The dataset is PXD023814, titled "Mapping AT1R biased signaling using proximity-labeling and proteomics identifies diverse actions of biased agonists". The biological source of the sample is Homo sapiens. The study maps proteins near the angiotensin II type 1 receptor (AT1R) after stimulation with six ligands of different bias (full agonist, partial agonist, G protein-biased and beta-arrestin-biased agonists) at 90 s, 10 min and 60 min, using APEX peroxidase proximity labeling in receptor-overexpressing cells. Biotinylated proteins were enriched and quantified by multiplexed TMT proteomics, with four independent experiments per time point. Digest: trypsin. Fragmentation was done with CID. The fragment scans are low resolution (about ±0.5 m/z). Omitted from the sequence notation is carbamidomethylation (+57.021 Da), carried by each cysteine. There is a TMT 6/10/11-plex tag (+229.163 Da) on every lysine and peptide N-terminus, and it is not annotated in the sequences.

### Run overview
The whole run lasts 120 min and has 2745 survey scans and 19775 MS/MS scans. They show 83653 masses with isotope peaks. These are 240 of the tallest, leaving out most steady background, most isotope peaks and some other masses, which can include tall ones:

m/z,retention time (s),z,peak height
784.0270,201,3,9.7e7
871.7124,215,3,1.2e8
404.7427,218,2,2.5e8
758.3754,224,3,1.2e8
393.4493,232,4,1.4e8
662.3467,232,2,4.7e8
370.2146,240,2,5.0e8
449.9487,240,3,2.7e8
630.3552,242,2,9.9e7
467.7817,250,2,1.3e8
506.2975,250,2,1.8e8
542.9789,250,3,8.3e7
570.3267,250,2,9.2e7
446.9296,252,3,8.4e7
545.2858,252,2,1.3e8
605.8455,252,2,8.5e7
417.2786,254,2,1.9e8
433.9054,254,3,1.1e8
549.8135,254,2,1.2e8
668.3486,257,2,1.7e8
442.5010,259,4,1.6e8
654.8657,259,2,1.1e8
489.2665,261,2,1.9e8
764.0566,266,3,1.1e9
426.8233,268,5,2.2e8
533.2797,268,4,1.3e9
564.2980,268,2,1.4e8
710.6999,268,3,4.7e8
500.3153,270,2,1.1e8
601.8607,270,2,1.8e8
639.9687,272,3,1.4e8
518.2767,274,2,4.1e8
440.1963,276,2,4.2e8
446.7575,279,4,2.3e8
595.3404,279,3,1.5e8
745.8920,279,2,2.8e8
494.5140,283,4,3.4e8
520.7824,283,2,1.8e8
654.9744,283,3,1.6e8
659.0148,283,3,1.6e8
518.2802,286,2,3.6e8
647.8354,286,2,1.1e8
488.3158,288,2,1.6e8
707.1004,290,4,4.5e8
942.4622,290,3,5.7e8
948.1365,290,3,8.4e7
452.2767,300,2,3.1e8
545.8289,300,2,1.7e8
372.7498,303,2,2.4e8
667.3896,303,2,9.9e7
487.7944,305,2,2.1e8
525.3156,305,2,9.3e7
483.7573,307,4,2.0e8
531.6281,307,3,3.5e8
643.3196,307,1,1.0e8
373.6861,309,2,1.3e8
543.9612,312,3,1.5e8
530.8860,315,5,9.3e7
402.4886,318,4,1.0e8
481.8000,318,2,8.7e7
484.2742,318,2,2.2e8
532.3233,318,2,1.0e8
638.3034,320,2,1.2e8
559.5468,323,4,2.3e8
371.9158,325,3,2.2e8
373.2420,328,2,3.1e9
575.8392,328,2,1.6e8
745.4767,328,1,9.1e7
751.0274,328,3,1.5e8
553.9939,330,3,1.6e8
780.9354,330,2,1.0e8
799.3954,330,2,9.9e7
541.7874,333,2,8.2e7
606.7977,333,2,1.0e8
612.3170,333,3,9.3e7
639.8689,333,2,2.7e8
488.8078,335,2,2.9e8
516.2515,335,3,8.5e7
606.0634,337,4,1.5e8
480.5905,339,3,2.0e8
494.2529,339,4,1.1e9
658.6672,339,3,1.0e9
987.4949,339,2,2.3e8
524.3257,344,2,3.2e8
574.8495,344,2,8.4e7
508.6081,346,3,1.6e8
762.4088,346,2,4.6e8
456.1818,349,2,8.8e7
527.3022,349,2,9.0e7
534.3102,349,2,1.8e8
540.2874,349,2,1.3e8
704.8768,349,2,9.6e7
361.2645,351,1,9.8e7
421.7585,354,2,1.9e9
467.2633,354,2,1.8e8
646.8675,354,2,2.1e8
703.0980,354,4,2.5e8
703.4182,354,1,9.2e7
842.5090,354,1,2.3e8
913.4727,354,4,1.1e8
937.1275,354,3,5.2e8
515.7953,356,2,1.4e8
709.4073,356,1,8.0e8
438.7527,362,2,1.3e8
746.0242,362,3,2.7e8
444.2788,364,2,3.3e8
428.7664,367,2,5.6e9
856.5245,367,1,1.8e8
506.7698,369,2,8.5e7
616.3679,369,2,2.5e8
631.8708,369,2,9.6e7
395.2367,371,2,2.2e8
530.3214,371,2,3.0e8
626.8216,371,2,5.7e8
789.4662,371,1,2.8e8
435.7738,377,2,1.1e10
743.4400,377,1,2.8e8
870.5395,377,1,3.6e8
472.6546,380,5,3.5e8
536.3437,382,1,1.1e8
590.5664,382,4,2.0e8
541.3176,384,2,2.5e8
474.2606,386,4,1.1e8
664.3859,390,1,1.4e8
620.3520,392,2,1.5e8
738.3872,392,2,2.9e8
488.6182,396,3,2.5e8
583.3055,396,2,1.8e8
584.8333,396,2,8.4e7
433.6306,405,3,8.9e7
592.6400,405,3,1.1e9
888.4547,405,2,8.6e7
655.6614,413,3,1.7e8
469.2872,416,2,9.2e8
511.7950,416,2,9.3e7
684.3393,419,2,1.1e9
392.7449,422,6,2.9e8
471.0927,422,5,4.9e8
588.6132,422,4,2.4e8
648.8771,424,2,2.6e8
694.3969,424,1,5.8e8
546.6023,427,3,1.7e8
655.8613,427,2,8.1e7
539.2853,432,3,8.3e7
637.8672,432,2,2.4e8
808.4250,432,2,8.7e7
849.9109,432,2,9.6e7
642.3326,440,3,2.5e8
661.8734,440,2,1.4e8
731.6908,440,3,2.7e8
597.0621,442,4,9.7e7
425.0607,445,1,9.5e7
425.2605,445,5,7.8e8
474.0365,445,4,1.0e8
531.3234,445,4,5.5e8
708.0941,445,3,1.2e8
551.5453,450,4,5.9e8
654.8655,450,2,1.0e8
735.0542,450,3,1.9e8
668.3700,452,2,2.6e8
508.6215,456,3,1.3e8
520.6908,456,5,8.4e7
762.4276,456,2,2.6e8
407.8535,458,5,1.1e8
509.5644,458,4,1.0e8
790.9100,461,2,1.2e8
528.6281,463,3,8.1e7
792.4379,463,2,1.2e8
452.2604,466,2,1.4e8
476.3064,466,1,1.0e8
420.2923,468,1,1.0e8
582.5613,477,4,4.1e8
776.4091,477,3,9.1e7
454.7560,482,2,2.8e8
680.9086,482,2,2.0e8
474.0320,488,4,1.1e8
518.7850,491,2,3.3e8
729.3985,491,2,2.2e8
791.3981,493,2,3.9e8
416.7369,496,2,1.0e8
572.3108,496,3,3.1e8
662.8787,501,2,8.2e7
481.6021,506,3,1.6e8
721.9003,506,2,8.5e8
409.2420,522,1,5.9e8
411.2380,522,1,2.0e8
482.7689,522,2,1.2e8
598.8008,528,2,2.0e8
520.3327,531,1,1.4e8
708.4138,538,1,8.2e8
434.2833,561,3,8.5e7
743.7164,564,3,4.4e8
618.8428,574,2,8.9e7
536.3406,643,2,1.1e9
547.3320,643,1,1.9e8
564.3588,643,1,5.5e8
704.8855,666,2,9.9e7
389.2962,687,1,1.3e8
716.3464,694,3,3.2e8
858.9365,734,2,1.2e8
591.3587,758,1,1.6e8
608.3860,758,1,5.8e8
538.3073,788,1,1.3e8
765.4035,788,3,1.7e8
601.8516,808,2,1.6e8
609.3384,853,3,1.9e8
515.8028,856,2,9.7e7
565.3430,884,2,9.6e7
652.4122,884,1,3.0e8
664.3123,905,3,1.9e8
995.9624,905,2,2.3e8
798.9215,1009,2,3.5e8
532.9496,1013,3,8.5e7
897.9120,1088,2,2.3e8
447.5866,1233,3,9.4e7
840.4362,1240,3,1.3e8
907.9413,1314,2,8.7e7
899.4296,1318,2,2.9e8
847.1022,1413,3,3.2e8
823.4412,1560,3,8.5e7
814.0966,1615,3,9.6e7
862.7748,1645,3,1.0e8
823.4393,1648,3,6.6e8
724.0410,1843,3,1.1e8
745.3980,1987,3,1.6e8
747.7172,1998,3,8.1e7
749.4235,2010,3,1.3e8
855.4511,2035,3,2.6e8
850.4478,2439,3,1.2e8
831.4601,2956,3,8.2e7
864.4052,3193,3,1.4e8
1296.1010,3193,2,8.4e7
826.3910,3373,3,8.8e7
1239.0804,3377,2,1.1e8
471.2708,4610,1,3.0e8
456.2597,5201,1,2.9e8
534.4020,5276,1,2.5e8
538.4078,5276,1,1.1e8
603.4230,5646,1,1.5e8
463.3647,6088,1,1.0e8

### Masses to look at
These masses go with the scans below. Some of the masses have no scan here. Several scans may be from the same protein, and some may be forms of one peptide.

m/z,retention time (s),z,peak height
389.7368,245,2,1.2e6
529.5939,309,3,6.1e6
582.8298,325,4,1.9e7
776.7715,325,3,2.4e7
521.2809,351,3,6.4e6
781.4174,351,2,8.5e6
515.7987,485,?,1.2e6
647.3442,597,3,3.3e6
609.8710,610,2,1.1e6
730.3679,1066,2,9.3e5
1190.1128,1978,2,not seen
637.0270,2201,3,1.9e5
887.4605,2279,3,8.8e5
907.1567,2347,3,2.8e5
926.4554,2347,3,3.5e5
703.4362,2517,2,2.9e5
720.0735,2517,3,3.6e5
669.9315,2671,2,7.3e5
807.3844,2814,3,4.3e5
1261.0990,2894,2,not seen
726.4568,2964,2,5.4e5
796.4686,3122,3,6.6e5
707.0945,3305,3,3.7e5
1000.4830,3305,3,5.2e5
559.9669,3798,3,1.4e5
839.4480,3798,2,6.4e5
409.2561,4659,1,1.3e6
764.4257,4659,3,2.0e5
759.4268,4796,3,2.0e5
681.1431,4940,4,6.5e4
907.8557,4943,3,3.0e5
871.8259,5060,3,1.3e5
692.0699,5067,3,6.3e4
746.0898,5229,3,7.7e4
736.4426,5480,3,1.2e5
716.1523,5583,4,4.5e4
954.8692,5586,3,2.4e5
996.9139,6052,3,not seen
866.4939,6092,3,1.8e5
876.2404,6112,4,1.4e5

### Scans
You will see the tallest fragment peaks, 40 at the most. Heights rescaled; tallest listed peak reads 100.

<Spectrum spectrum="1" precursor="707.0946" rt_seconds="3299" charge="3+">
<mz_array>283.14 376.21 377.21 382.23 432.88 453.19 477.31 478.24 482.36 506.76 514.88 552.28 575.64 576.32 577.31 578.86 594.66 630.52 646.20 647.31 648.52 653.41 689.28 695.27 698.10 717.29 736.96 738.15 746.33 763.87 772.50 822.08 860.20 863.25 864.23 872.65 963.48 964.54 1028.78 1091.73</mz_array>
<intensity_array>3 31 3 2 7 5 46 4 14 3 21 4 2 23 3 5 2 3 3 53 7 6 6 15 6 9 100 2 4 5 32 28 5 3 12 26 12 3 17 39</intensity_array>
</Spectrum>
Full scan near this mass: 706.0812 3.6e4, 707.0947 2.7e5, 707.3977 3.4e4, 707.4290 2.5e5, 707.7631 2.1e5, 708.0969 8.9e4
Marked peaks: 376.21 y1 | 477.31 y2 | 576.32 y3 | 647.31 y4 | 746.33 y5 | 1028.78 y8 | 514.88 y8++ | 578.86 y9++ | 717.29 b4 | 963.48 b6 | 482.36 b6++ | 1091.73 b7 | 736.96 b11++ | 772.50 b12++ | 822.08 b13++ | 872.65 b14++ | 864.23 b5 or b14-NH3++ | 478.24 y2 iso1 | 577.31 y3 iso1 | 964.54 b6 iso1
Best candidate: FLQVFVQPANVAVTK
ID confidence: confident
From: Rho GTPase-activating protein 39 (ARHGAP39, Q9C0H5)

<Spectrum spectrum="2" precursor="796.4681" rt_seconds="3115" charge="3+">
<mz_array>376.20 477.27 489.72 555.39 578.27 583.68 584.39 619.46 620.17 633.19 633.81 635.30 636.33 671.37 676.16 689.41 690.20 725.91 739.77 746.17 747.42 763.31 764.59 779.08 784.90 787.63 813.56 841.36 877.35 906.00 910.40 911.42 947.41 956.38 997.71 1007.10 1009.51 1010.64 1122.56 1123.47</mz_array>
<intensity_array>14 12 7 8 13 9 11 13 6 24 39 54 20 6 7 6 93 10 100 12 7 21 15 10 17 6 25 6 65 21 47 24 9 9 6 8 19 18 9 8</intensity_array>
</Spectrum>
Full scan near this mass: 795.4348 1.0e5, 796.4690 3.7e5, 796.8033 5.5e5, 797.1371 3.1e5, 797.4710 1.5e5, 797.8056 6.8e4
Marked peaks: 376.20 y1 | 477.27 y2 | 578.27 y3 | 635.30 y4 | 763.31 y5 | 910.40 y6 | 1009.51 y7 | 1122.56 y8 | 584.39 b3 | 841.36 b6 | 489.72 b7++ | 555.39 b8++ | 583.68 b9++ | 633.81 b10++ | 690.20 b11++ | 739.77 b12++ | 877.35 b14++ | 906.00 b15++ | 956.38 b16++ | 997.71 b17-H2O++ | 947.41 b16-NH3++ or b16-H2O++ | 636.33 y4 iso1 | 911.42 y6 iso1 | 1123.47 y8 iso1
Best candidate: IQLAVSHMGVLVFQGTTK
ID confidence: confident
From: FERM, ARHGEF and pleckstrin domain-containing protein 2 (FARP2, O94887)

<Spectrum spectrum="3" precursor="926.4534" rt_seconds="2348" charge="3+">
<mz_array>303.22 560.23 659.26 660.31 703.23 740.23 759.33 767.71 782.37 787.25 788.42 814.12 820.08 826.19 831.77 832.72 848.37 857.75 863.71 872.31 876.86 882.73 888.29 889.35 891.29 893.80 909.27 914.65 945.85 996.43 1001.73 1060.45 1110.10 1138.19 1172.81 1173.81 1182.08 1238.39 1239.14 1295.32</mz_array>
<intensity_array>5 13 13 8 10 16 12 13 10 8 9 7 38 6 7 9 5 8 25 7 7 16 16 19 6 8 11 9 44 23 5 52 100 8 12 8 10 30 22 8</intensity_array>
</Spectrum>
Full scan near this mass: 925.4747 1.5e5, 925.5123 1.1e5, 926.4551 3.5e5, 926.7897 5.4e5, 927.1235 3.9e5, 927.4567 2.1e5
Marked peaks: 303.22 y3 | 560.23 y6 | 659.26 y7 | 787.25 y8 | 888.29 y9 | 703.23 b10++ | 767.71 b11++ | 831.77 b12++ | 889.35 b13++ | 945.85 b14++ | 996.43 b15++ | 1060.45 b16++ | 1138.19 b18++ | 1238.39 b20++
Best candidate: ITNDAREDEMEENLTQVGSILGN
ID confidence: confident
From: Synaptosomal-associated protein 23 (SNAP23, O00161)

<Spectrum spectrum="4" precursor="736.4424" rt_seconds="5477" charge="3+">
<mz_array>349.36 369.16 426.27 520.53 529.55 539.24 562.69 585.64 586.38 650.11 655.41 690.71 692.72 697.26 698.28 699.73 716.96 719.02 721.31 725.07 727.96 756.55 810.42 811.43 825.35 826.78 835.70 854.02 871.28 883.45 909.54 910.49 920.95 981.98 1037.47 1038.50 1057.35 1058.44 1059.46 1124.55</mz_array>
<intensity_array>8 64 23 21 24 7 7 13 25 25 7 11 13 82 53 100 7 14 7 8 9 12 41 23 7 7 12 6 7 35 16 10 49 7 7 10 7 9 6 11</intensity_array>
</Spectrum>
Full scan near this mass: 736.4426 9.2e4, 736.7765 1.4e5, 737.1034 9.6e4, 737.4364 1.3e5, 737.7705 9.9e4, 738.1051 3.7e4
Marked peaks: 697.26 y6 | 349.36 y6++ | 810.42 y7 | 909.54 y8 | 1037.47 y9 | 655.41 b4 | 871.28 b6 | 1057.35 b7 | 585.64 b8++ | 650.11 b9++ | 699.73 b10++ | 811.43 y7 iso1 | 910.49 y8 iso1
Best candidate: AIQIDTWLQVIPQLIAR
ID confidence: confident
From: Serine/threonine-protein kinase mTOR (MTOR, P42345)

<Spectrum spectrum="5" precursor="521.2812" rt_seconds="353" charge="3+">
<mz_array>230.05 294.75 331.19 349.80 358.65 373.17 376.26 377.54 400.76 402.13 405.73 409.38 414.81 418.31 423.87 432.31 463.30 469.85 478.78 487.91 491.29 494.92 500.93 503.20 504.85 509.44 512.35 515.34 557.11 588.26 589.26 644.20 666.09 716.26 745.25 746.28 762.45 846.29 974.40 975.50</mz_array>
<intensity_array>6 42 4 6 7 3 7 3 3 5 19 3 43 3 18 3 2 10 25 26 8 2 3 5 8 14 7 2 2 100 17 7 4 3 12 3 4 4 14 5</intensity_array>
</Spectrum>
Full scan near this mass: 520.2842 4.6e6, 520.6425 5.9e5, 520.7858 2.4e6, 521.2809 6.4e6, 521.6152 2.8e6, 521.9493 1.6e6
Marked peaks: 376.26 y1 | 491.29 y2 | 588.26 y3 | 294.75 y3++ | 716.26 y4 | 358.65 y4++ | 409.38 y5++ | 644.20 b4 | 745.25 b5 | 373.17 b5++ | 846.29 b6 | 423.87 b6++ | 974.40 b7 | 487.91 b7++ | 414.81 b6-H2O++ | 478.78 b7-H2O++ | 589.26 y3 iso1 | 746.28 b5 iso1 | 975.50 b7 iso1
Best candidate: GMPETTQPDK
ID confidence: confident
From: BAG family molecular chaperone regulator 3 (BAG3, O95817)

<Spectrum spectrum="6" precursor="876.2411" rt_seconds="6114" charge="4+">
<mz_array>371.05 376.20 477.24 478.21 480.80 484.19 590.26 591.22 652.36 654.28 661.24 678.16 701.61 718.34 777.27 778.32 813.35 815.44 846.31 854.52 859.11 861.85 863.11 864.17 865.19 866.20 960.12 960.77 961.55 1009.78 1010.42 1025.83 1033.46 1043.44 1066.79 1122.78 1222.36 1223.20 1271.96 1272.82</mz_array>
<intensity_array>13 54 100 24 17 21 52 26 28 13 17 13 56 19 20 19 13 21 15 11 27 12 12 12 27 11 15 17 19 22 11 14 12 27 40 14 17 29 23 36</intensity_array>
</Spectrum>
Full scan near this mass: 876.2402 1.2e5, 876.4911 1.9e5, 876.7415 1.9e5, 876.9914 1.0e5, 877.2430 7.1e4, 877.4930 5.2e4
Marked peaks: 376.20 y1 | 477.24 y2 | 590.26 y3 | 718.34 y4 | 480.80 y6++ | 678.16 b4 | 777.27 b5 | 1009.78 b16++ | 1122.78 b18++ | 1222.36 b20++ | 1271.96 b21++ | 846.31 y5 or b6-H2O | 478.21 y2 iso1
Best candidate: ETMSVSLNQTVTQLQQLLQAVNQQLTK
ID confidence: fairly confident
From: Kinectin (KTN1, Q86UP2)

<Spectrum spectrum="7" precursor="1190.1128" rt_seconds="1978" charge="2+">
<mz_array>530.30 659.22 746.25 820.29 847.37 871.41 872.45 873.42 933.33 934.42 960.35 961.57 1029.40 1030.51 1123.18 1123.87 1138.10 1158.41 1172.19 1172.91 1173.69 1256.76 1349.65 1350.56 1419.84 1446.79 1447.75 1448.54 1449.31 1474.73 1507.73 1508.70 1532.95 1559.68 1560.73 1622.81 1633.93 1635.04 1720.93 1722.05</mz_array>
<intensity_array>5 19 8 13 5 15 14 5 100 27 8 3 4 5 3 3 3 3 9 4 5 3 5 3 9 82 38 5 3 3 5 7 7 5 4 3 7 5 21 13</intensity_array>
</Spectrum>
Marked peaks: 659.22 y6 | 746.25 y7 | 847.37 y8 | 960.35 y9 | 1349.65 y12 | 1446.79 y13 | 1559.68 y14 | 820.29 b6 | 933.33 b7 | 1030.51 b8 | 1256.76 b10 | 1419.84 b11 | 1532.95 b12 | 1633.93 b13 | 1720.93 b14 | 934.42 b7 iso1 | 1350.56 y12 iso1 | 1447.75 y13 iso1 | 1560.73 y14 iso1 | 1635.04 b13 iso1 | 1722.05 b14 iso1
Best candidate: ATSTTELPPEYLTSPLSQQS
ID confidence: fairly confident
From: Hepatocyte growth factor-regulated tyrosine kinase substrate (HGS, O14964)

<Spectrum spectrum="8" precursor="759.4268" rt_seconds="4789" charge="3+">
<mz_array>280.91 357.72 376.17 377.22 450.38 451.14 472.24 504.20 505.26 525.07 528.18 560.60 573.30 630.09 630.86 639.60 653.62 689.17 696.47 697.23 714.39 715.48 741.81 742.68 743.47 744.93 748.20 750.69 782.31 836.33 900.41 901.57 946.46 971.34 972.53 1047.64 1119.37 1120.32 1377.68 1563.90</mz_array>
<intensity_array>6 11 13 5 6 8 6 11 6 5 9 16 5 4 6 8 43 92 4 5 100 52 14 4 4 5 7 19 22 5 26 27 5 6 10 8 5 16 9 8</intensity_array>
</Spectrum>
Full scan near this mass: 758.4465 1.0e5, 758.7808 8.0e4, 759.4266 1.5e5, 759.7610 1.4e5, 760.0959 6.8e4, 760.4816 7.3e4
Marked peaks: 376.17 y1 | 504.20 y2 | 714.39 y4 | 357.72 y4++ | 900.41 y5 | 971.34 y6 | 528.18 b3 | 1119.37 b8 | 560.60 b8++ | 653.62 b9++ | 689.17 b10++ | 782.31 b11++ | 696.47 y4-H2O | 697.23 y4-NH3 | 901.57 y13-H2O++ | 451.14 y5++ or b6-H2O++ | 377.22 y1 iso1 | 715.48 y4 iso1
Best candidate: NLAPFFEAWAWPIQK
ID confidence: confident
From: TRPM8 channel-associated factor 1 (TCAF1, Q9Y4C2)

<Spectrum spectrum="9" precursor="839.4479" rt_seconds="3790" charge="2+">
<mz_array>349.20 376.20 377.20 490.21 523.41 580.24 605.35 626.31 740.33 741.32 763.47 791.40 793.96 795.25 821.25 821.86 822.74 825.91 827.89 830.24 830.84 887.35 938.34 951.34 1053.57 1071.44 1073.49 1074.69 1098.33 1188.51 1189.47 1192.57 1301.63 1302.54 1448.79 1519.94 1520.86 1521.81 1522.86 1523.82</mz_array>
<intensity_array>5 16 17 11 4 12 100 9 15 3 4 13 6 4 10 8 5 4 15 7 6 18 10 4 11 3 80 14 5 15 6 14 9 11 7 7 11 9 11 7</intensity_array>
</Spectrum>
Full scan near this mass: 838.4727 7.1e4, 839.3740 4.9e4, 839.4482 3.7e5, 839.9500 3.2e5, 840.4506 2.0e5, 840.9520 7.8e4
Marked peaks: 376.20 y1 | 523.41 y2 | 580.24 y3 | 740.33 y4 | 887.35 y5 | 1073.49 y6 | 1188.51 y7 | 1301.63 y8 | 377.20 b1 | 490.21 b2 | 605.35 b3 | 791.40 b4 | 938.34 b5 | 1098.33 b6 | 1302.54 b8 | 349.20 a1 | 763.47 a4 | 830.24 precursor-H2O++ | 741.32 y4 iso1 | 1074.69 y6 iso1 | 1189.47 y7 iso1
Best candidate: FIDWFCGFK
ID confidence: confident
From: Sodium/myo-inositol cotransporter (SLC5A3, P53794)

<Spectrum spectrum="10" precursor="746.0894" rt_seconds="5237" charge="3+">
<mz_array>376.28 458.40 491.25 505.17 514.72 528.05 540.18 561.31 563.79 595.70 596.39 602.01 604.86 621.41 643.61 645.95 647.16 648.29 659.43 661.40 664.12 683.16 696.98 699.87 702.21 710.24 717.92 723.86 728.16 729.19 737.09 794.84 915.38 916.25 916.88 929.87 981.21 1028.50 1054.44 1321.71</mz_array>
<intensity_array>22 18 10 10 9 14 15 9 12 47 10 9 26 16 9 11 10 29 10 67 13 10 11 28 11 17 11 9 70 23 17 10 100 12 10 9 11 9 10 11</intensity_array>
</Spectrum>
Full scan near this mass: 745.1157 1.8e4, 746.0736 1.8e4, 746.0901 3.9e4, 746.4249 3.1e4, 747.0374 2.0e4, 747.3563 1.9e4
Marked peaks: 561.31 y5 | 648.29 y6 | 915.38 y9 | 458.40 y9++ | 1028.50 y10 | 514.72 y10++ | 528.05 b3 | 604.86 b9++ | 1321.71 b10 | 661.40 b10++ | 710.24 b11++ | 794.84 b13++ | 981.21 b17++ | 595.70 b9-H2O++ | 916.25 y9 iso1
Best candidate: QLGDLFASFLPGISTALTR
ID confidence: fairly confident
From: TELO2-interacting protein 1 homolog (TTI1, O43156)

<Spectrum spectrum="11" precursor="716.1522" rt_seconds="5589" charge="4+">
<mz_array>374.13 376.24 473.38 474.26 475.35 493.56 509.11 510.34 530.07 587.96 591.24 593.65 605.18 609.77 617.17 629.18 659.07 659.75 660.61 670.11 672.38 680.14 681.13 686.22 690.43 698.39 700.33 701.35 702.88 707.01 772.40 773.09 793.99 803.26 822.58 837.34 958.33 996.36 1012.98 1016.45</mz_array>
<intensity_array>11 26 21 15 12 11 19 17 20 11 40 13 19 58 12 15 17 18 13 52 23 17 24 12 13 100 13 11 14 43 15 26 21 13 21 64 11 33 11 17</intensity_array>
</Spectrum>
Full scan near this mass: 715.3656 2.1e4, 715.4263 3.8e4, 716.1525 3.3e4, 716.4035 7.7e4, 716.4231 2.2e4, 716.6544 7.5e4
Marked peaks: 376.24 y1 | 605.18 y3 | 1016.45 y6 | 773.09 y12++ | 822.58 y13++ | 1012.98 y17++ | 690.43 b4 | 837.34 b5 | 609.77 b9++ | 803.26 b13++ | 672.38 b4-H2O | 793.99 b13-H2O++ | 996.36 b17-H2O++
Best candidate: VLFTFPGNLVTSVAGIYFTDNK
ID confidence: fairly confident
From: TRPM8 channel-associated factor 1 (TCAF1, Q9Y4C2)

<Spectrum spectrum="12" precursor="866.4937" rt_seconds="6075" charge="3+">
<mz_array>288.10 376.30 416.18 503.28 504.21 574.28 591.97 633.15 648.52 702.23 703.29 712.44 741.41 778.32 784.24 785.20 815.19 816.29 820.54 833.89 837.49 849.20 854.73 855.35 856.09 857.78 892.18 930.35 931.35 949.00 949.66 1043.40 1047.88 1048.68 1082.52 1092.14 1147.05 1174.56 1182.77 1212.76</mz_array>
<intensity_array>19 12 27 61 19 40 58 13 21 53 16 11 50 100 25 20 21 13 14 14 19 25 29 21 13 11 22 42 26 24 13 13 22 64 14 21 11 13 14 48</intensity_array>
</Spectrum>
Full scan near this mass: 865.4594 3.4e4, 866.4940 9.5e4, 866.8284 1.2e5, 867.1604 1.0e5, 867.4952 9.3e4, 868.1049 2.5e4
Marked peaks: 288.10 y2 | 416.18 y3 | 503.28 y4 | 574.28 y5 | 702.23 y6 | 930.35 y8 | 1043.40 y9 | 1174.56 y10 | 784.24 b5 | 855.35 b6 | 1182.77 b9 | 591.97 b9++ | 648.52 b10++ | 712.44 b11++ | 778.32 b12++ | 892.18 b14++ | 949.00 b15++ | 1047.88 b17++ | 837.49 b6-H2O | 1082.52 b18-H2O++ | 815.19 y7 or y14++ | 504.21 y4 iso1 | 703.29 y6 iso1 | 931.35 y8 iso1
Best candidate: LINTLANNVLQMLDIQASQLR
ID confidence: confident
From: Abl interactor 2 (ABI2, Q9NYB9)

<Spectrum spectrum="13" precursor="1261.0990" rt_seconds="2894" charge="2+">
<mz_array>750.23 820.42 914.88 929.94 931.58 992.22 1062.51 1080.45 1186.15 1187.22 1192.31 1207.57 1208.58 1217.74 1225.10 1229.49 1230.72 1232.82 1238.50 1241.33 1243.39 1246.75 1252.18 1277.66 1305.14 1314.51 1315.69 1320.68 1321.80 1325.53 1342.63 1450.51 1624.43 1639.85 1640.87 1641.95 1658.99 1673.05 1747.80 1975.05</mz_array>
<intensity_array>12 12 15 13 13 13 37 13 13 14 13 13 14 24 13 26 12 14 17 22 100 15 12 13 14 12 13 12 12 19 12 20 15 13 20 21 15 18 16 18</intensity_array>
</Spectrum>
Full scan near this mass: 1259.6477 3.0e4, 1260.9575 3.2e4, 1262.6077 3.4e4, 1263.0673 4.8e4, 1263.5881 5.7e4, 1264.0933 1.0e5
Marked peaks: no assignments
Best candidate: no confident match

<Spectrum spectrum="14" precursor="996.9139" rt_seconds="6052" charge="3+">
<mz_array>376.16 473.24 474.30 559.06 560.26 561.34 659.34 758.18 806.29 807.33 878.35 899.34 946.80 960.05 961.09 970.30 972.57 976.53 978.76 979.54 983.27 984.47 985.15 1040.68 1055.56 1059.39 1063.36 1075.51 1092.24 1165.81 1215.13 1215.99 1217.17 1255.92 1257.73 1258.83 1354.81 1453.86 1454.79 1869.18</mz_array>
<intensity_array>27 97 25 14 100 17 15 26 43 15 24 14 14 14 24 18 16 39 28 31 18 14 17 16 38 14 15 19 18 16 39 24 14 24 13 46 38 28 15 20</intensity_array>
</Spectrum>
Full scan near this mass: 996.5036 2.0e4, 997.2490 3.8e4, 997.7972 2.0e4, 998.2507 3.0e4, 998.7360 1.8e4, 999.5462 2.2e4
Marked peaks: 376.16 y1 | 473.24 y2 | 560.26 y3 | 659.34 y4 | 806.29 y5 | 976.53 y7 | 899.34 b6 | 1055.56 b8 | 1354.81 b11 | 1453.86 b12 | 878.35 b15++ | 1092.24 b20++ | 1165.81 b21++ | 1215.13 b22++ | 1258.83 b23++ | 474.30 y2 iso1 | 561.34 y3 iso1 | 807.33 y5 iso1 | 1454.79 b12 iso1
Best candidate: EISLLNGVSLVVGNMIGSGIFVSPK
ID confidence: confident
From: Y+L amino acid transporter 2 (SLC7A6, Q92536)

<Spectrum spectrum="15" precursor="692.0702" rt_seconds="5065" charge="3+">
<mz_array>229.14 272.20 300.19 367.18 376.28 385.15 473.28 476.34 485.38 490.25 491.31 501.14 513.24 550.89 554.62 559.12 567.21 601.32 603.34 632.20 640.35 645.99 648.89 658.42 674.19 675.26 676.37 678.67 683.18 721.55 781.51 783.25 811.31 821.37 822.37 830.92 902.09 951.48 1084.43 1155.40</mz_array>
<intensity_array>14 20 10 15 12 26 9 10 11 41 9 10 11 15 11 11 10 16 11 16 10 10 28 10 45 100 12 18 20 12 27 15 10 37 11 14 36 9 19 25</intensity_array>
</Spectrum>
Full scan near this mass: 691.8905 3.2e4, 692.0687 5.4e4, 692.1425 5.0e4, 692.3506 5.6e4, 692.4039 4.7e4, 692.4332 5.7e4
Marked peaks: 272.20 y2 | 385.15 y3 | 513.24 y4 | 811.31 y7 | 783.25 b5 | 550.89 b8++ | 632.20 b9++ | 781.51 b12++ | 902.09 b14++ | 367.18 y3-H2O | 567.21 y5-NH3 | 951.48 b7-H2O
Best candidate: ILDVLSVMYINAQLPR
ID confidence: fairly confident
From: MTOR-associated protein MEAK7 (MEAK7, Q6P9B6)

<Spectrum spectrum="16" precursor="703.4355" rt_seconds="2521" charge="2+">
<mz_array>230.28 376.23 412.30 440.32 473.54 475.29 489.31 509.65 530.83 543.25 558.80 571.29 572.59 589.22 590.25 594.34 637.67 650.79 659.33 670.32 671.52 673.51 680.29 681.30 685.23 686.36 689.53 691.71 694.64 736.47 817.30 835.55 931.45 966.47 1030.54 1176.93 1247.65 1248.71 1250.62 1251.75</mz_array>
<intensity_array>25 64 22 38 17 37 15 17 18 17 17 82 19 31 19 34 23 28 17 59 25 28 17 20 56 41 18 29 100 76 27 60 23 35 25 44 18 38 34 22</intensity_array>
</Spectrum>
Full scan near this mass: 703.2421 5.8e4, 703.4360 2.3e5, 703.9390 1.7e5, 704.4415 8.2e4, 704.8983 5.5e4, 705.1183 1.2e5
Marked peaks: 376.23 y1 | 475.29 y2 | 589.22 y3 | 736.47 y4 | 835.55 y5 | 966.47 y6 | 440.32 b2 | 571.29 b3 | 670.32 b4 | 817.30 b5 | 931.45 b6 | 1030.54 b7 | 412.30 a2 | 543.25 a3 | 694.64 precursor-H2O++ | 671.52 b4 iso1
Best candidate: PLMVFNVK
ID confidence: confident
From: Protein FAM171A2 (FAM171A2, A8MVW0)

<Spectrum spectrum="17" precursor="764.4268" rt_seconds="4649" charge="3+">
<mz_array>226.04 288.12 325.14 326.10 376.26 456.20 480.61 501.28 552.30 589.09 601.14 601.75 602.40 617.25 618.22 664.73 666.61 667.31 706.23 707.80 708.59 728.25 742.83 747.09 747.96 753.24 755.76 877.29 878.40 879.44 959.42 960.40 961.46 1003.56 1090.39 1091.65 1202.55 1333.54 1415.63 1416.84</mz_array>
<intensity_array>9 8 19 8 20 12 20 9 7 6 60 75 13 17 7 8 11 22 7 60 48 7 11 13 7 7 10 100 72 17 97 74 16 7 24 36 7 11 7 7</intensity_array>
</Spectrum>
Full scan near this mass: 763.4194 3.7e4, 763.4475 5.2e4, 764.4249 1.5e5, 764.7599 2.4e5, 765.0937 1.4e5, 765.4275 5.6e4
Marked peaks: 288.12 y2 | 501.28 y4 | 959.42 y8 | 480.61 y8++ | 1090.39 y9 | 707.80 y12++ | 617.25 b3 | 877.29 b5 | 601.75 b8++ | 667.31 b9++ | 747.09 b4-NH3 | 706.23 b10-H2O++ | 589.09 a3 | 755.76 y13-NH3++ or y13-H2O++ | 618.22 b3 iso1 | 747.96 b4-NH3 iso1 | 878.40 b5 iso1 | 960.40 y8 iso1
Best candidate: CVQFLPQVMPTFLNVIR
ID confidence: fairly confident
From: Serine/threonine-protein kinase mTOR (MTOR, P42345)

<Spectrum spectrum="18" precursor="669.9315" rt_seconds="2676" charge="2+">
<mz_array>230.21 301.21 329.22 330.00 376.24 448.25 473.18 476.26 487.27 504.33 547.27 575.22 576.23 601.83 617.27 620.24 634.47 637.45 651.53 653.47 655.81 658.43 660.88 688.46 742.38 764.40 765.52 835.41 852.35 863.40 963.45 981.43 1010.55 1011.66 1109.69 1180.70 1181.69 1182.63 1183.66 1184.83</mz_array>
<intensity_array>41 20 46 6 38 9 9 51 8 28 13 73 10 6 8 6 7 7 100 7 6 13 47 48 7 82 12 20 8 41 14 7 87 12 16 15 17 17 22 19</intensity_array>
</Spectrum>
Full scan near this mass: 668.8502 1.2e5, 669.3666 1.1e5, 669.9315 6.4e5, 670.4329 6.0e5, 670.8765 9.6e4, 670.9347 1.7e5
Marked peaks: 376.24 y1 | 504.33 y2 | 651.53 y3 | 764.40 y4 | 863.40 y5 | 1010.55 y6 | 329.22 b1 | 476.26 b2 | 575.22 b3 | 688.46 b4 | 835.41 b5 | 963.45 b6 | 487.27 y2-NH3 | 634.47 y3-NH3 | 301.21 a1 | 448.25 a2 | 547.27 a3 | 660.88 precursor-H2O++ | 576.23 b3 iso1 | 765.52 y4 iso1 | 1011.66 y6 iso1
Best candidate: VFVIFQK
ID confidence: confident
From: Zinc finger CCCH-type antiviral protein 1 (ZC3HAV1, Q7Z2W4)

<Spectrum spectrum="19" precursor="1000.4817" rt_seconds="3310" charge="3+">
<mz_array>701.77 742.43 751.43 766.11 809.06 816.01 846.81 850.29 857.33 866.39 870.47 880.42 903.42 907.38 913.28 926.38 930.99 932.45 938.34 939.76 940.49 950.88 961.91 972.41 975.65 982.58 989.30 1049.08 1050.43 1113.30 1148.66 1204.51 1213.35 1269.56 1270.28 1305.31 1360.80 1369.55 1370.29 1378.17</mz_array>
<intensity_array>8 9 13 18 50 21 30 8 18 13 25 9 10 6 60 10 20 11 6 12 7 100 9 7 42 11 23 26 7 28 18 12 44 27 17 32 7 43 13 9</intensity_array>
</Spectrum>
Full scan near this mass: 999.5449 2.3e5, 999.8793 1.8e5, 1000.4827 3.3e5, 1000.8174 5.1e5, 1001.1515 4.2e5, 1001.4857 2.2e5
Marked peaks: 903.42 y8 | 1050.43 y9 | 701.77 b10++ | 751.43 b11++ | 816.01 b12++ | 866.39 b13++ | 975.65 b15++ | 1049.08 b16++ | 1113.30 b17++ | 1148.66 b18++ | 1213.35 b19++ | 809.06 b19+++ | 1269.56 b20++ | 1305.31 b21++ | 913.28 b22+++ | 950.88 b23+++ | 930.99 b14-H2O++ | 1369.55 y12 or b22++
Best candidate: PEEVHHGEEEVETFAFQAEIAQLM
ID confidence: confident
From: Heat shock protein HSP 90-beta (HSP90AB1, P08238)

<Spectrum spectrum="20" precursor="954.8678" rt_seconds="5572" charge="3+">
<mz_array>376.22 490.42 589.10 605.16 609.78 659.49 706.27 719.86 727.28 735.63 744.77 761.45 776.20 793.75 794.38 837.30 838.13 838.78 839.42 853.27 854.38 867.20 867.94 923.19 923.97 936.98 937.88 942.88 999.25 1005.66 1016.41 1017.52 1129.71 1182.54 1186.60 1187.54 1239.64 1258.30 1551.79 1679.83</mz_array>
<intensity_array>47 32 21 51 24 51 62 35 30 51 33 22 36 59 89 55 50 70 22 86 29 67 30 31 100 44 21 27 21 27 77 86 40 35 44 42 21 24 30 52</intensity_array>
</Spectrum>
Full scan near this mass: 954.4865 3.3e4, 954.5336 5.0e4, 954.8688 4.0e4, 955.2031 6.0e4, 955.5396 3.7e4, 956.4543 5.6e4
Marked peaks: 376.22 y1 | 490.42 y2 | 605.16 y3 | 706.27 y4 | 853.27 y5 | 1016.41 y6 | 589.10 b3 | 837.30 b5 | 609.78 b9++ | 838.78 b14++ | 867.20 b15++ | 923.97 b16++ | 999.25 y6-NH3 | 1239.64 y9-H2O | 1258.30 y21-H2O++ | 1186.60 y8 or b20++ | 854.38 y5 iso1
Best candidate: VLFTFPGNLVTSVAGIYFTDNK via the M+1 peak
ID confidence: fairly confident
From: TRPM8 channel-associated factor 1 (TCAF1, Q9Y4C2)

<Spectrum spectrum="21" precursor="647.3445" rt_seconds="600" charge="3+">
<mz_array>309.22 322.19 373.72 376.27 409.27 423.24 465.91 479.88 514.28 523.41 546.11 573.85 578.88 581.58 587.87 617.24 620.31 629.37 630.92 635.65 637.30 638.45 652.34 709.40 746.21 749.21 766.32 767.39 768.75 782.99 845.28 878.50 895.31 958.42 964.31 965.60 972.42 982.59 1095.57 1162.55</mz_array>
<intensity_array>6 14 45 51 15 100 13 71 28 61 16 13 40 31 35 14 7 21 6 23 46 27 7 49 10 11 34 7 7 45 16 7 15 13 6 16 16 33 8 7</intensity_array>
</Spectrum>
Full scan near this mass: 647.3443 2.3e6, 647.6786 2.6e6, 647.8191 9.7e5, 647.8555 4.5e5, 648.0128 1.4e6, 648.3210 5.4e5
Marked peaks: 376.27 y1 | 637.30 y3 | 766.32 y4 | 895.31 y5 | 982.59 y6 | 1095.57 y7 | 617.24 b3 | 309.22 b3++ | 746.21 b4 | 373.72 b4++ | 845.28 b5 | 423.24 b5++ | 958.42 b6 | 479.88 b6++ | 587.87 b8++ | 652.34 b9++ | 709.40 b10++ | 782.99 b11++ | 620.31 y3-NH3 | 749.21 y4-NH3 | 878.50 y5-NH3 | 964.31 y6-H2O | 514.28 b7-H2O++ | 578.88 b8-H2O++ | 523.41 y2 or b7++ | 767.39 y4 iso1
Best candidate: YSHEVLSEENFK
ID confidence: confident
From: Zinc finger CCCH-type antiviral protein 1 (ZC3HAV1, Q7Z2W4)

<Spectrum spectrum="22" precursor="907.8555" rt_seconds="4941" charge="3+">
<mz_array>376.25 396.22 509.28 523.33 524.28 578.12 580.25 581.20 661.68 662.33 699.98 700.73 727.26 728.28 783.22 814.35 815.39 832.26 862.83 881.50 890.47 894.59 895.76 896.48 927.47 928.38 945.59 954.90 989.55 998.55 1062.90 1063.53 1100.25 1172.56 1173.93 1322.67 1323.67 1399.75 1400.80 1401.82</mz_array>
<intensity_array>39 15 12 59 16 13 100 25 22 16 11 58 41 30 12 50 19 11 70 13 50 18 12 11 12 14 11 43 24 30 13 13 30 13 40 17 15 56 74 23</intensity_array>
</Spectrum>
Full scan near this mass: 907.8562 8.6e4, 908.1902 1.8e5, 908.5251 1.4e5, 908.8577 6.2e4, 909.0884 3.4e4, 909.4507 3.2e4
Marked peaks: 376.25 y1 | 523.33 y2 | 580.25 y3 | 727.26 y4 | 814.35 y5 | 927.47 y6 | 998.55 y7 | 1322.67 y10 | 661.68 y10++ | 832.26 y13++ | 1172.56 b8 | 1399.75 b10 | 700.73 b10++ | 862.83 b13++ | 954.90 b15++ | 1100.25 b18++ | 1173.93 b19++ | 928.38 b6-NH3 | 945.59 b15-H2O++ or b6 | 524.28 y2 iso1 | 581.20 y3 iso1 | 815.39 y5 iso1 | 1323.67 y10 iso1
Best candidate: QIFNVNNLNLPQVALSFGFK
ID confidence: confident
From: ATP-dependent RNA helicase DDX18 (DDX18, Q9NVP1)

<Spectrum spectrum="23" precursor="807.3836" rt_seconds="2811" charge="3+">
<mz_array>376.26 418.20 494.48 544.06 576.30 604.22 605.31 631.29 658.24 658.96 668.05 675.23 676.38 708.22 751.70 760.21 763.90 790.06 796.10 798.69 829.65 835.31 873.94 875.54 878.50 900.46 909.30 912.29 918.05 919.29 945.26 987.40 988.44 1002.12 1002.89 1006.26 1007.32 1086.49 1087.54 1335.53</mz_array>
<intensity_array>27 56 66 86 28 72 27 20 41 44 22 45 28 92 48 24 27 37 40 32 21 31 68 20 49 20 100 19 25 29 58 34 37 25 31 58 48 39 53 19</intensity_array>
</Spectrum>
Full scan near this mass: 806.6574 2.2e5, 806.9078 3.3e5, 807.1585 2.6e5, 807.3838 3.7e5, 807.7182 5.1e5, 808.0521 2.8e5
Marked peaks: 418.20 y3 | 604.22 y4 | 675.23 y5 | 919.29 y7 | 1006.26 y8 | 668.05 y11++ | 631.29 b4 | 760.21 b5 | 1086.49 b8 | 658.24 b10++ | 751.70 b12++ | 909.30 b15++ | 1002.12 b16++ | 708.22 b11++ or y12-H2O++ | 987.40 b7 or y17++ | 605.31 y4 iso1
Best candidate: CGALENLVNDVSDEAWNER
ID confidence: confident
From: Leucine-rich repeat-containing protein 1 (LRRC1, Q9BTT6)

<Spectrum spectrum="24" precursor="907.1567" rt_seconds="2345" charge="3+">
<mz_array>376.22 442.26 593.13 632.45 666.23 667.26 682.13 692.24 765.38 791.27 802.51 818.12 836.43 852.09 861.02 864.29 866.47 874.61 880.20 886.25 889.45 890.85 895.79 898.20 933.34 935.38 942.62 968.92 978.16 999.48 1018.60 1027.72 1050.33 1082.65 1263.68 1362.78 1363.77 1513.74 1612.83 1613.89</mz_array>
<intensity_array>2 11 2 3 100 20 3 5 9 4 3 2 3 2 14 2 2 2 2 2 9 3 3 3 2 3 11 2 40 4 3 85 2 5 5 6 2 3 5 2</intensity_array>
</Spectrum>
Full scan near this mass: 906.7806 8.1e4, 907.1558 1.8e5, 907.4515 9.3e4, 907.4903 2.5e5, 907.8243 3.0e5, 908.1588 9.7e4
Marked peaks: 666.23 y6 | 836.43 y8 | 999.48 y9 | 1612.83 y16 | 442.26 b2 | 1263.68 b11 | 632.45 b11++ | 1362.78 b12 | 682.13 b12++ | 861.02 b16++ | 942.62 b17++ | 1027.72 b19++ | 802.51 b15-H2O++ | 1018.60 b19-H2O++ | 765.38 y7 or b5 | 978.16 y20++ or b18++ | 667.26 y6 iso1 | 1363.77 b12 iso1 | 1613.89 y16 iso1
Best candidate: VLPPEVADGGVVDSGVYAVPPPAER
ID confidence: fairly confident
From: Breast cancer anti-estrogen resistance protein 1 (BCAR1, P56945)

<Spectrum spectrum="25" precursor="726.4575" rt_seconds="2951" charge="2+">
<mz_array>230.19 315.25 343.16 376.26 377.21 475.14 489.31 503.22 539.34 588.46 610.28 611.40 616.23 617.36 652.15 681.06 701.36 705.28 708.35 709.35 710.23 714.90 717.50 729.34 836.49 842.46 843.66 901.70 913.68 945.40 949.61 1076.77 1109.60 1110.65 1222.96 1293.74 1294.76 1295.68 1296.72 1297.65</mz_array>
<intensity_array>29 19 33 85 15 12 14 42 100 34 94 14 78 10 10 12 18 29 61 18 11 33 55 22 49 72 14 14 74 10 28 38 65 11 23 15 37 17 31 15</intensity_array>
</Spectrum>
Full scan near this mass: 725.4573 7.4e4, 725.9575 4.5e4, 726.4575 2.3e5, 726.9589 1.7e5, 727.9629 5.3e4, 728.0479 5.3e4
Marked peaks: 376.26 y1 | 539.34 y2 | 610.28 y3 | 836.49 y5 | 949.61 y6 | 1109.60 y7 | 343.16 b1 | 503.22 b2 | 616.23 b3 | 729.34 b4 | 842.46 b5 | 315.25 a1 | 475.14 a2 | 588.46 a3 | 701.36 a4 | 717.50 precursor-H2O++ | 377.21 y1 iso1 | 611.40 y3 iso1 | 617.36 b3 iso1 | 843.66 b5 iso1 | 1110.65 y7 iso1
Best candidate: ICLLLAYK
ID confidence: confident
From: Serine/threonine-protein phosphatase PP1-gamma catalytic subunit (PPP1CC, P36873) (or a close relative)

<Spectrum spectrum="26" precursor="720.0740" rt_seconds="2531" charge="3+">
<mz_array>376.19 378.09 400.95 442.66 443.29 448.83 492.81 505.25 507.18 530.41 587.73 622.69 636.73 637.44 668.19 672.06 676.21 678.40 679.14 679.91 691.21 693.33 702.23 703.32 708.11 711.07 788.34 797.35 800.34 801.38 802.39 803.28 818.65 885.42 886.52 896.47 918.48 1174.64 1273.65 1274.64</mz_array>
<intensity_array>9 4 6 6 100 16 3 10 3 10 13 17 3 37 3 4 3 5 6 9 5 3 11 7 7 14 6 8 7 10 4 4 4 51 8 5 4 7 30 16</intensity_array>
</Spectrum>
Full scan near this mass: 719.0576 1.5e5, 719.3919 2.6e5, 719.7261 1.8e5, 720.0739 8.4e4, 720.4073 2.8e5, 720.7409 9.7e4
Marked peaks: 376.19 y1 | 505.25 y2 | 691.21 y4 | 788.34 y5 | 885.42 y6 | 443.29 y6++ | 492.81 y7++ | 797.35 b5 | 896.47 b6 | 448.83 b6++ | 530.41 b7++ | 1174.64 b8 | 587.73 b8++ | 1273.65 b9 | 637.44 b9++ | 622.69 y9-H2O++ | 886.52 y6 iso1 | 1274.64 b9 iso1
Best candidate: DPLLEVYDVPPSVEK
ID confidence: confident
From: Breast cancer anti-estrogen resistance protein 1 (BCAR1, P56945)

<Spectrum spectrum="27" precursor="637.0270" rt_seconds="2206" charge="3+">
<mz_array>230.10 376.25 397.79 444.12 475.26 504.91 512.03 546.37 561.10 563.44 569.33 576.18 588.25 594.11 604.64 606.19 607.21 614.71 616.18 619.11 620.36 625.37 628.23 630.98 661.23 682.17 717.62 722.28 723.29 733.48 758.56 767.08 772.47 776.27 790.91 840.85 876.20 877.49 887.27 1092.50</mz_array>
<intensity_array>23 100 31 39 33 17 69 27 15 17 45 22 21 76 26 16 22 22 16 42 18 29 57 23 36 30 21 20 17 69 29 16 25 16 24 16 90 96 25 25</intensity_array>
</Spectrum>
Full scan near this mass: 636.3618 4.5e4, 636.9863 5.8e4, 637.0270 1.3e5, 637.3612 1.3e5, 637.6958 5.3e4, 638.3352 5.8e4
Marked peaks: 376.25 y1 | 475.26 y2 | 588.25 y3 | 772.47 y5 | 512.03 y7++ | 576.18 y8++ | 733.48 y11++ | 790.91 y12++ | 887.27 b6 | 569.33 b8++ | 604.64 b9++ | 661.23 b10++ | 717.62 b11++ | 444.12 b2 or b6++ | 758.56 b12-H2O++ or b5 | 630.98 precursor-H2O+++
Best candidate: VDANEEVEALIVK with a sodium ion in place of a proton (+21.982 Da) (unlocalised)
ID confidence: fairly confident
From: Multidrug resistance-associated protein 1 (ABCC1, P33527)

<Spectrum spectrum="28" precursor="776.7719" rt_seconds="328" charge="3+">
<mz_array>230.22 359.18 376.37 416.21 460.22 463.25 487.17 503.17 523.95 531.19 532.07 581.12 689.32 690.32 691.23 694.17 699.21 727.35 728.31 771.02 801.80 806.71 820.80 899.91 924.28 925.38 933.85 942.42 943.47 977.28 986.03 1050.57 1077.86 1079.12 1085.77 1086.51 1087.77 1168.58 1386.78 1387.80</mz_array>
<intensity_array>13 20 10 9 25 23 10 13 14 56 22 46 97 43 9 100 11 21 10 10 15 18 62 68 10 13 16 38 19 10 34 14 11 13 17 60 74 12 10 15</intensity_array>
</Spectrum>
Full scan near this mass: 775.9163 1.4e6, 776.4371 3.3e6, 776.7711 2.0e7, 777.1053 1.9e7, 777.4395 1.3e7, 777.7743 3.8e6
Marked peaks: 376.37 y1 | 463.25 y2 | 689.32 y4 | 523.95 y5++ | 581.12 y6++ | 1386.78 y8 | 694.17 y8++ | 801.80 y10++ | 899.91 y12++ | 986.03 y14++ | 359.18 b1 | 460.22 b2 | 531.19 b3 | 727.35 b5 | 942.42 b7 | 1168.58 b9 | 820.80 b11++ | 933.85 b13++ | 503.17 a3 | 771.02 precursor-H2O+++ | 532.07 b3 iso1 | 690.32 y4 iso1 | 728.31 b5 iso1 | 943.47 b7 iso1
Best candidate: ETAPVSQPENKPESK
ID confidence: confident
From: BAG family molecular chaperone regulator 3 (BAG3, O95817)

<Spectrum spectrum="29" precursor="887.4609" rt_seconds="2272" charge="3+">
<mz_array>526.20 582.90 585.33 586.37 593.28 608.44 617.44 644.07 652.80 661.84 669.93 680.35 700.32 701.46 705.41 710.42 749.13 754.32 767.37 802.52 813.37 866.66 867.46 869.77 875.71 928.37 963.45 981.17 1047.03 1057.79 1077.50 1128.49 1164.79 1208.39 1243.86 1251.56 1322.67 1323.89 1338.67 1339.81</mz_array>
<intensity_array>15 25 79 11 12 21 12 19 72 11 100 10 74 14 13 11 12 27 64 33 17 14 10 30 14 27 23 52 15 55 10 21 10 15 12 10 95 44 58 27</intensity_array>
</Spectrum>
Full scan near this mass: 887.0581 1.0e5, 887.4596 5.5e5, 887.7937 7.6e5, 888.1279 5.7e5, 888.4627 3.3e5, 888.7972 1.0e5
Marked peaks: 585.33 y5 | 700.32 y6 | 813.37 y7 | 928.37 y8 | 1128.49 y10 | 1338.67 y12 | 669.93 y12++ | 705.41 y13++ | 749.13 y14++ | 593.28 b3 | 680.35 b4 | 767.37 b5 | 963.45 b7 | 1077.50 b8 | 582.90 b9++ | 1251.56 b10 | 1322.67 b11 | 661.84 b11++ | 710.42 b12++ | 802.52 b14++ | 981.17 b17++ | 1208.39 b21++ | 1243.86 b22++ | 652.80 b11-H2O++ | 586.37 y5 iso1 | 701.46 y6 iso1 | 1339.81 y12 iso1
Best candidate: SLYSSPVNSSAPLAEDIDPELAR
ID confidence: confident
From: Hepatocyte growth factor-regulated tyrosine kinase substrate (HGS, O14964)

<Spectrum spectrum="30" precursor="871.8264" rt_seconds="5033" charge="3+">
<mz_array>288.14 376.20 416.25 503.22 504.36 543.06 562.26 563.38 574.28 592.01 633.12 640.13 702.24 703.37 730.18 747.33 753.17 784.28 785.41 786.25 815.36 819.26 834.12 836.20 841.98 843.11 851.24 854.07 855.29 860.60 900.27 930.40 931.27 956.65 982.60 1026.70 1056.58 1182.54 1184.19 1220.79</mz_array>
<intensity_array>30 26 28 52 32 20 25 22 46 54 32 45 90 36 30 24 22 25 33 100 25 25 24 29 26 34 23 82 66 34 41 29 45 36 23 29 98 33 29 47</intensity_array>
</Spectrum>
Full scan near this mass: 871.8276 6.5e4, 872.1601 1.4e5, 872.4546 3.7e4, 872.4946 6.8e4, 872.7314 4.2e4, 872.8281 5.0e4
Relative to scan 12, this peptide measures about 16.00 Da heavier. Shared peaks include scan 12's b5, b9, y2, y3, y4, y5, y6 and y8. Shifted by that mass, divided by the ion's charge: that scan's b12++ to 786.25, b14++ to 900.27, b15++ to 956.65.
Marked peaks: 288.14 y2 | 416.25 y3 | 503.22 y4 | 574.28 y5 | 702.24 y6 | 815.36 y7 | 930.40 y8 | 784.28 b5 | 1182.54 b9 | 786.25 b12++ | 900.27 b14++ | 956.65 b15++ | 1056.58 b17++ | 703.37 y6 iso1
Best candidate: LINTLANNVLQM[+15.9949]LDIQASQLR
ID confidence: confident
From: Abl interactor 2 (ABI2, Q9NYB9)

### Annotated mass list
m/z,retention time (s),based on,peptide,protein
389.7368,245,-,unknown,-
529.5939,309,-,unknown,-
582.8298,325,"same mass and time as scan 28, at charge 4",ETAPVSQPENKPESK,BAG3
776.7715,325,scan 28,ETAPVSQPENKPESK,BAG3
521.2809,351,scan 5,GMPETTQPDK,BAG3
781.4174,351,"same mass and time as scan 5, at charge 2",GMPETTQPDK,BAG3
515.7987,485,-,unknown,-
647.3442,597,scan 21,YSHEVLSEENFK,ZC3HAV1
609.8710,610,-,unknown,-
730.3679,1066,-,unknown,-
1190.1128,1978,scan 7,ATSTTELPPEYLTSPLSQQS,HGS
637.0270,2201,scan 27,VDANEEVEALIVK + a sodium ion in place of a proton (+21.982 Da) (site open),ABCC1
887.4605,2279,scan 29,SLYSSPVNSSAPLAEDIDPELAR,HGS
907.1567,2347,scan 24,VLPPEVADGGVVDSGVYAVPPPAER,BCAR1
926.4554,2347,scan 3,ITNDAREDEMEENLTQVGSILGN,SNAP23
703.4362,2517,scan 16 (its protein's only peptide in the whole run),PLMVFNVK,FAM171A2 (rests on one peptide)
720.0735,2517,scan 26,DPLLEVYDVPPSVEK,BCAR1
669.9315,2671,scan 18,VFVIFQK,ZC3HAV1
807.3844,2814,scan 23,CGALENLVNDVSDEAWNER,LRRC1
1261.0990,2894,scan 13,unknown,-
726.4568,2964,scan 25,ICLLLAYK,PPP1CC (or a close relative)
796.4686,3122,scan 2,IQLAVSHMGVLVFQGTTK,FARP2
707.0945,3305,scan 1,FLQVFVQPANVAVTK,ARHGAP39
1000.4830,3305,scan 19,PEEVHHGEEEVETFAFQAEIAQLM,HSP90AB1
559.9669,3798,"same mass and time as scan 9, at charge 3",FIDWFCGFK,SLC5A3
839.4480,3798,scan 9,FIDWFCGFK,SLC5A3
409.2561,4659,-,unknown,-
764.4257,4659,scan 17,CVQFLPQVMPTFLNVIR,MTOR
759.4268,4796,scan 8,NLAPFFEAWAWPIQK,TCAF1
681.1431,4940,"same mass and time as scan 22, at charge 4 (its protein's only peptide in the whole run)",QIFNVNNLNLPQVALSFGFK,DDX18 (rests on one peptide)
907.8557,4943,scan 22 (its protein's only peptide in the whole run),QIFNVNNLNLPQVALSFGFK,DDX18 (rests on one peptide)
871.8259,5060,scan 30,LINTLANNVLQM[+15.9949]LDIQASQLR,ABI2
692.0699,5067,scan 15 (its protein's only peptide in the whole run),ILDVLSVMYINAQLPR,MEAK7 (rests on one peptide)
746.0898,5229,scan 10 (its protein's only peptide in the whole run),QLGDLFASFLPGISTALTR,TTI1 (rests on one peptide)
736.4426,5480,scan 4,AIQIDTWLQVIPQLIAR,MTOR
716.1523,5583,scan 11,VLFTFPGNLVTSVAGIYFTDNK,TCAF1
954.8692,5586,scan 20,VLFTFPGNLVTSVAGIYFTDNK via the M+1 peak,TCAF1
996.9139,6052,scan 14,EISLLNGVSLVVGNMIGSGIFVSPK,SLC7A6
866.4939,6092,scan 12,LINTLANNVLQMLDIQASQLR,ABI2
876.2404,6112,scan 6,ETMSVSLNQTVTQLQQLLQAVNQQLTK,KTN1

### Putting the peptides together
- Scans 4 and 17: 2 peptides of Serine/threonine-protein kinase mTOR (MTOR, P42345). These scans cover residues 986-1002 and 1929-1945 of its 2549 residues.
- Scans 5 and 28: 2 peptides of BAG family molecular chaperone regulator 3 (BAG3, O95817). These scans cover residues 140-149 and 310-324 of its 575 residues.
- Scans 7 and 29: 2 peptides of Hepatocyte growth factor-regulated tyrosine kinase substrate (HGS, O14964). These scans cover residues 227-246 and 306-328 of its 777 residues.
- Scans 8, 11 and 20: 2 peptides of TRPM8 channel-associated factor 1 (TCAF1, Q9Y4C2). These scans cover residues 166-187 and 880-894 of its 921 residues.
- Scans 18 and 21: 2 peptides of Zinc finger CCCH-type antiviral protein 1 (ZC3HAV1, Q7Z2W4). These scans cover residues 108-119 and 876-882 of its 902 residues.
- Scans 24 and 26: 2 peptides of Breast cancer anti-estrogen resistance protein 1 (BCAR1, P56945). These scans cover residues 281-295 and 394-418 of its 870 residues.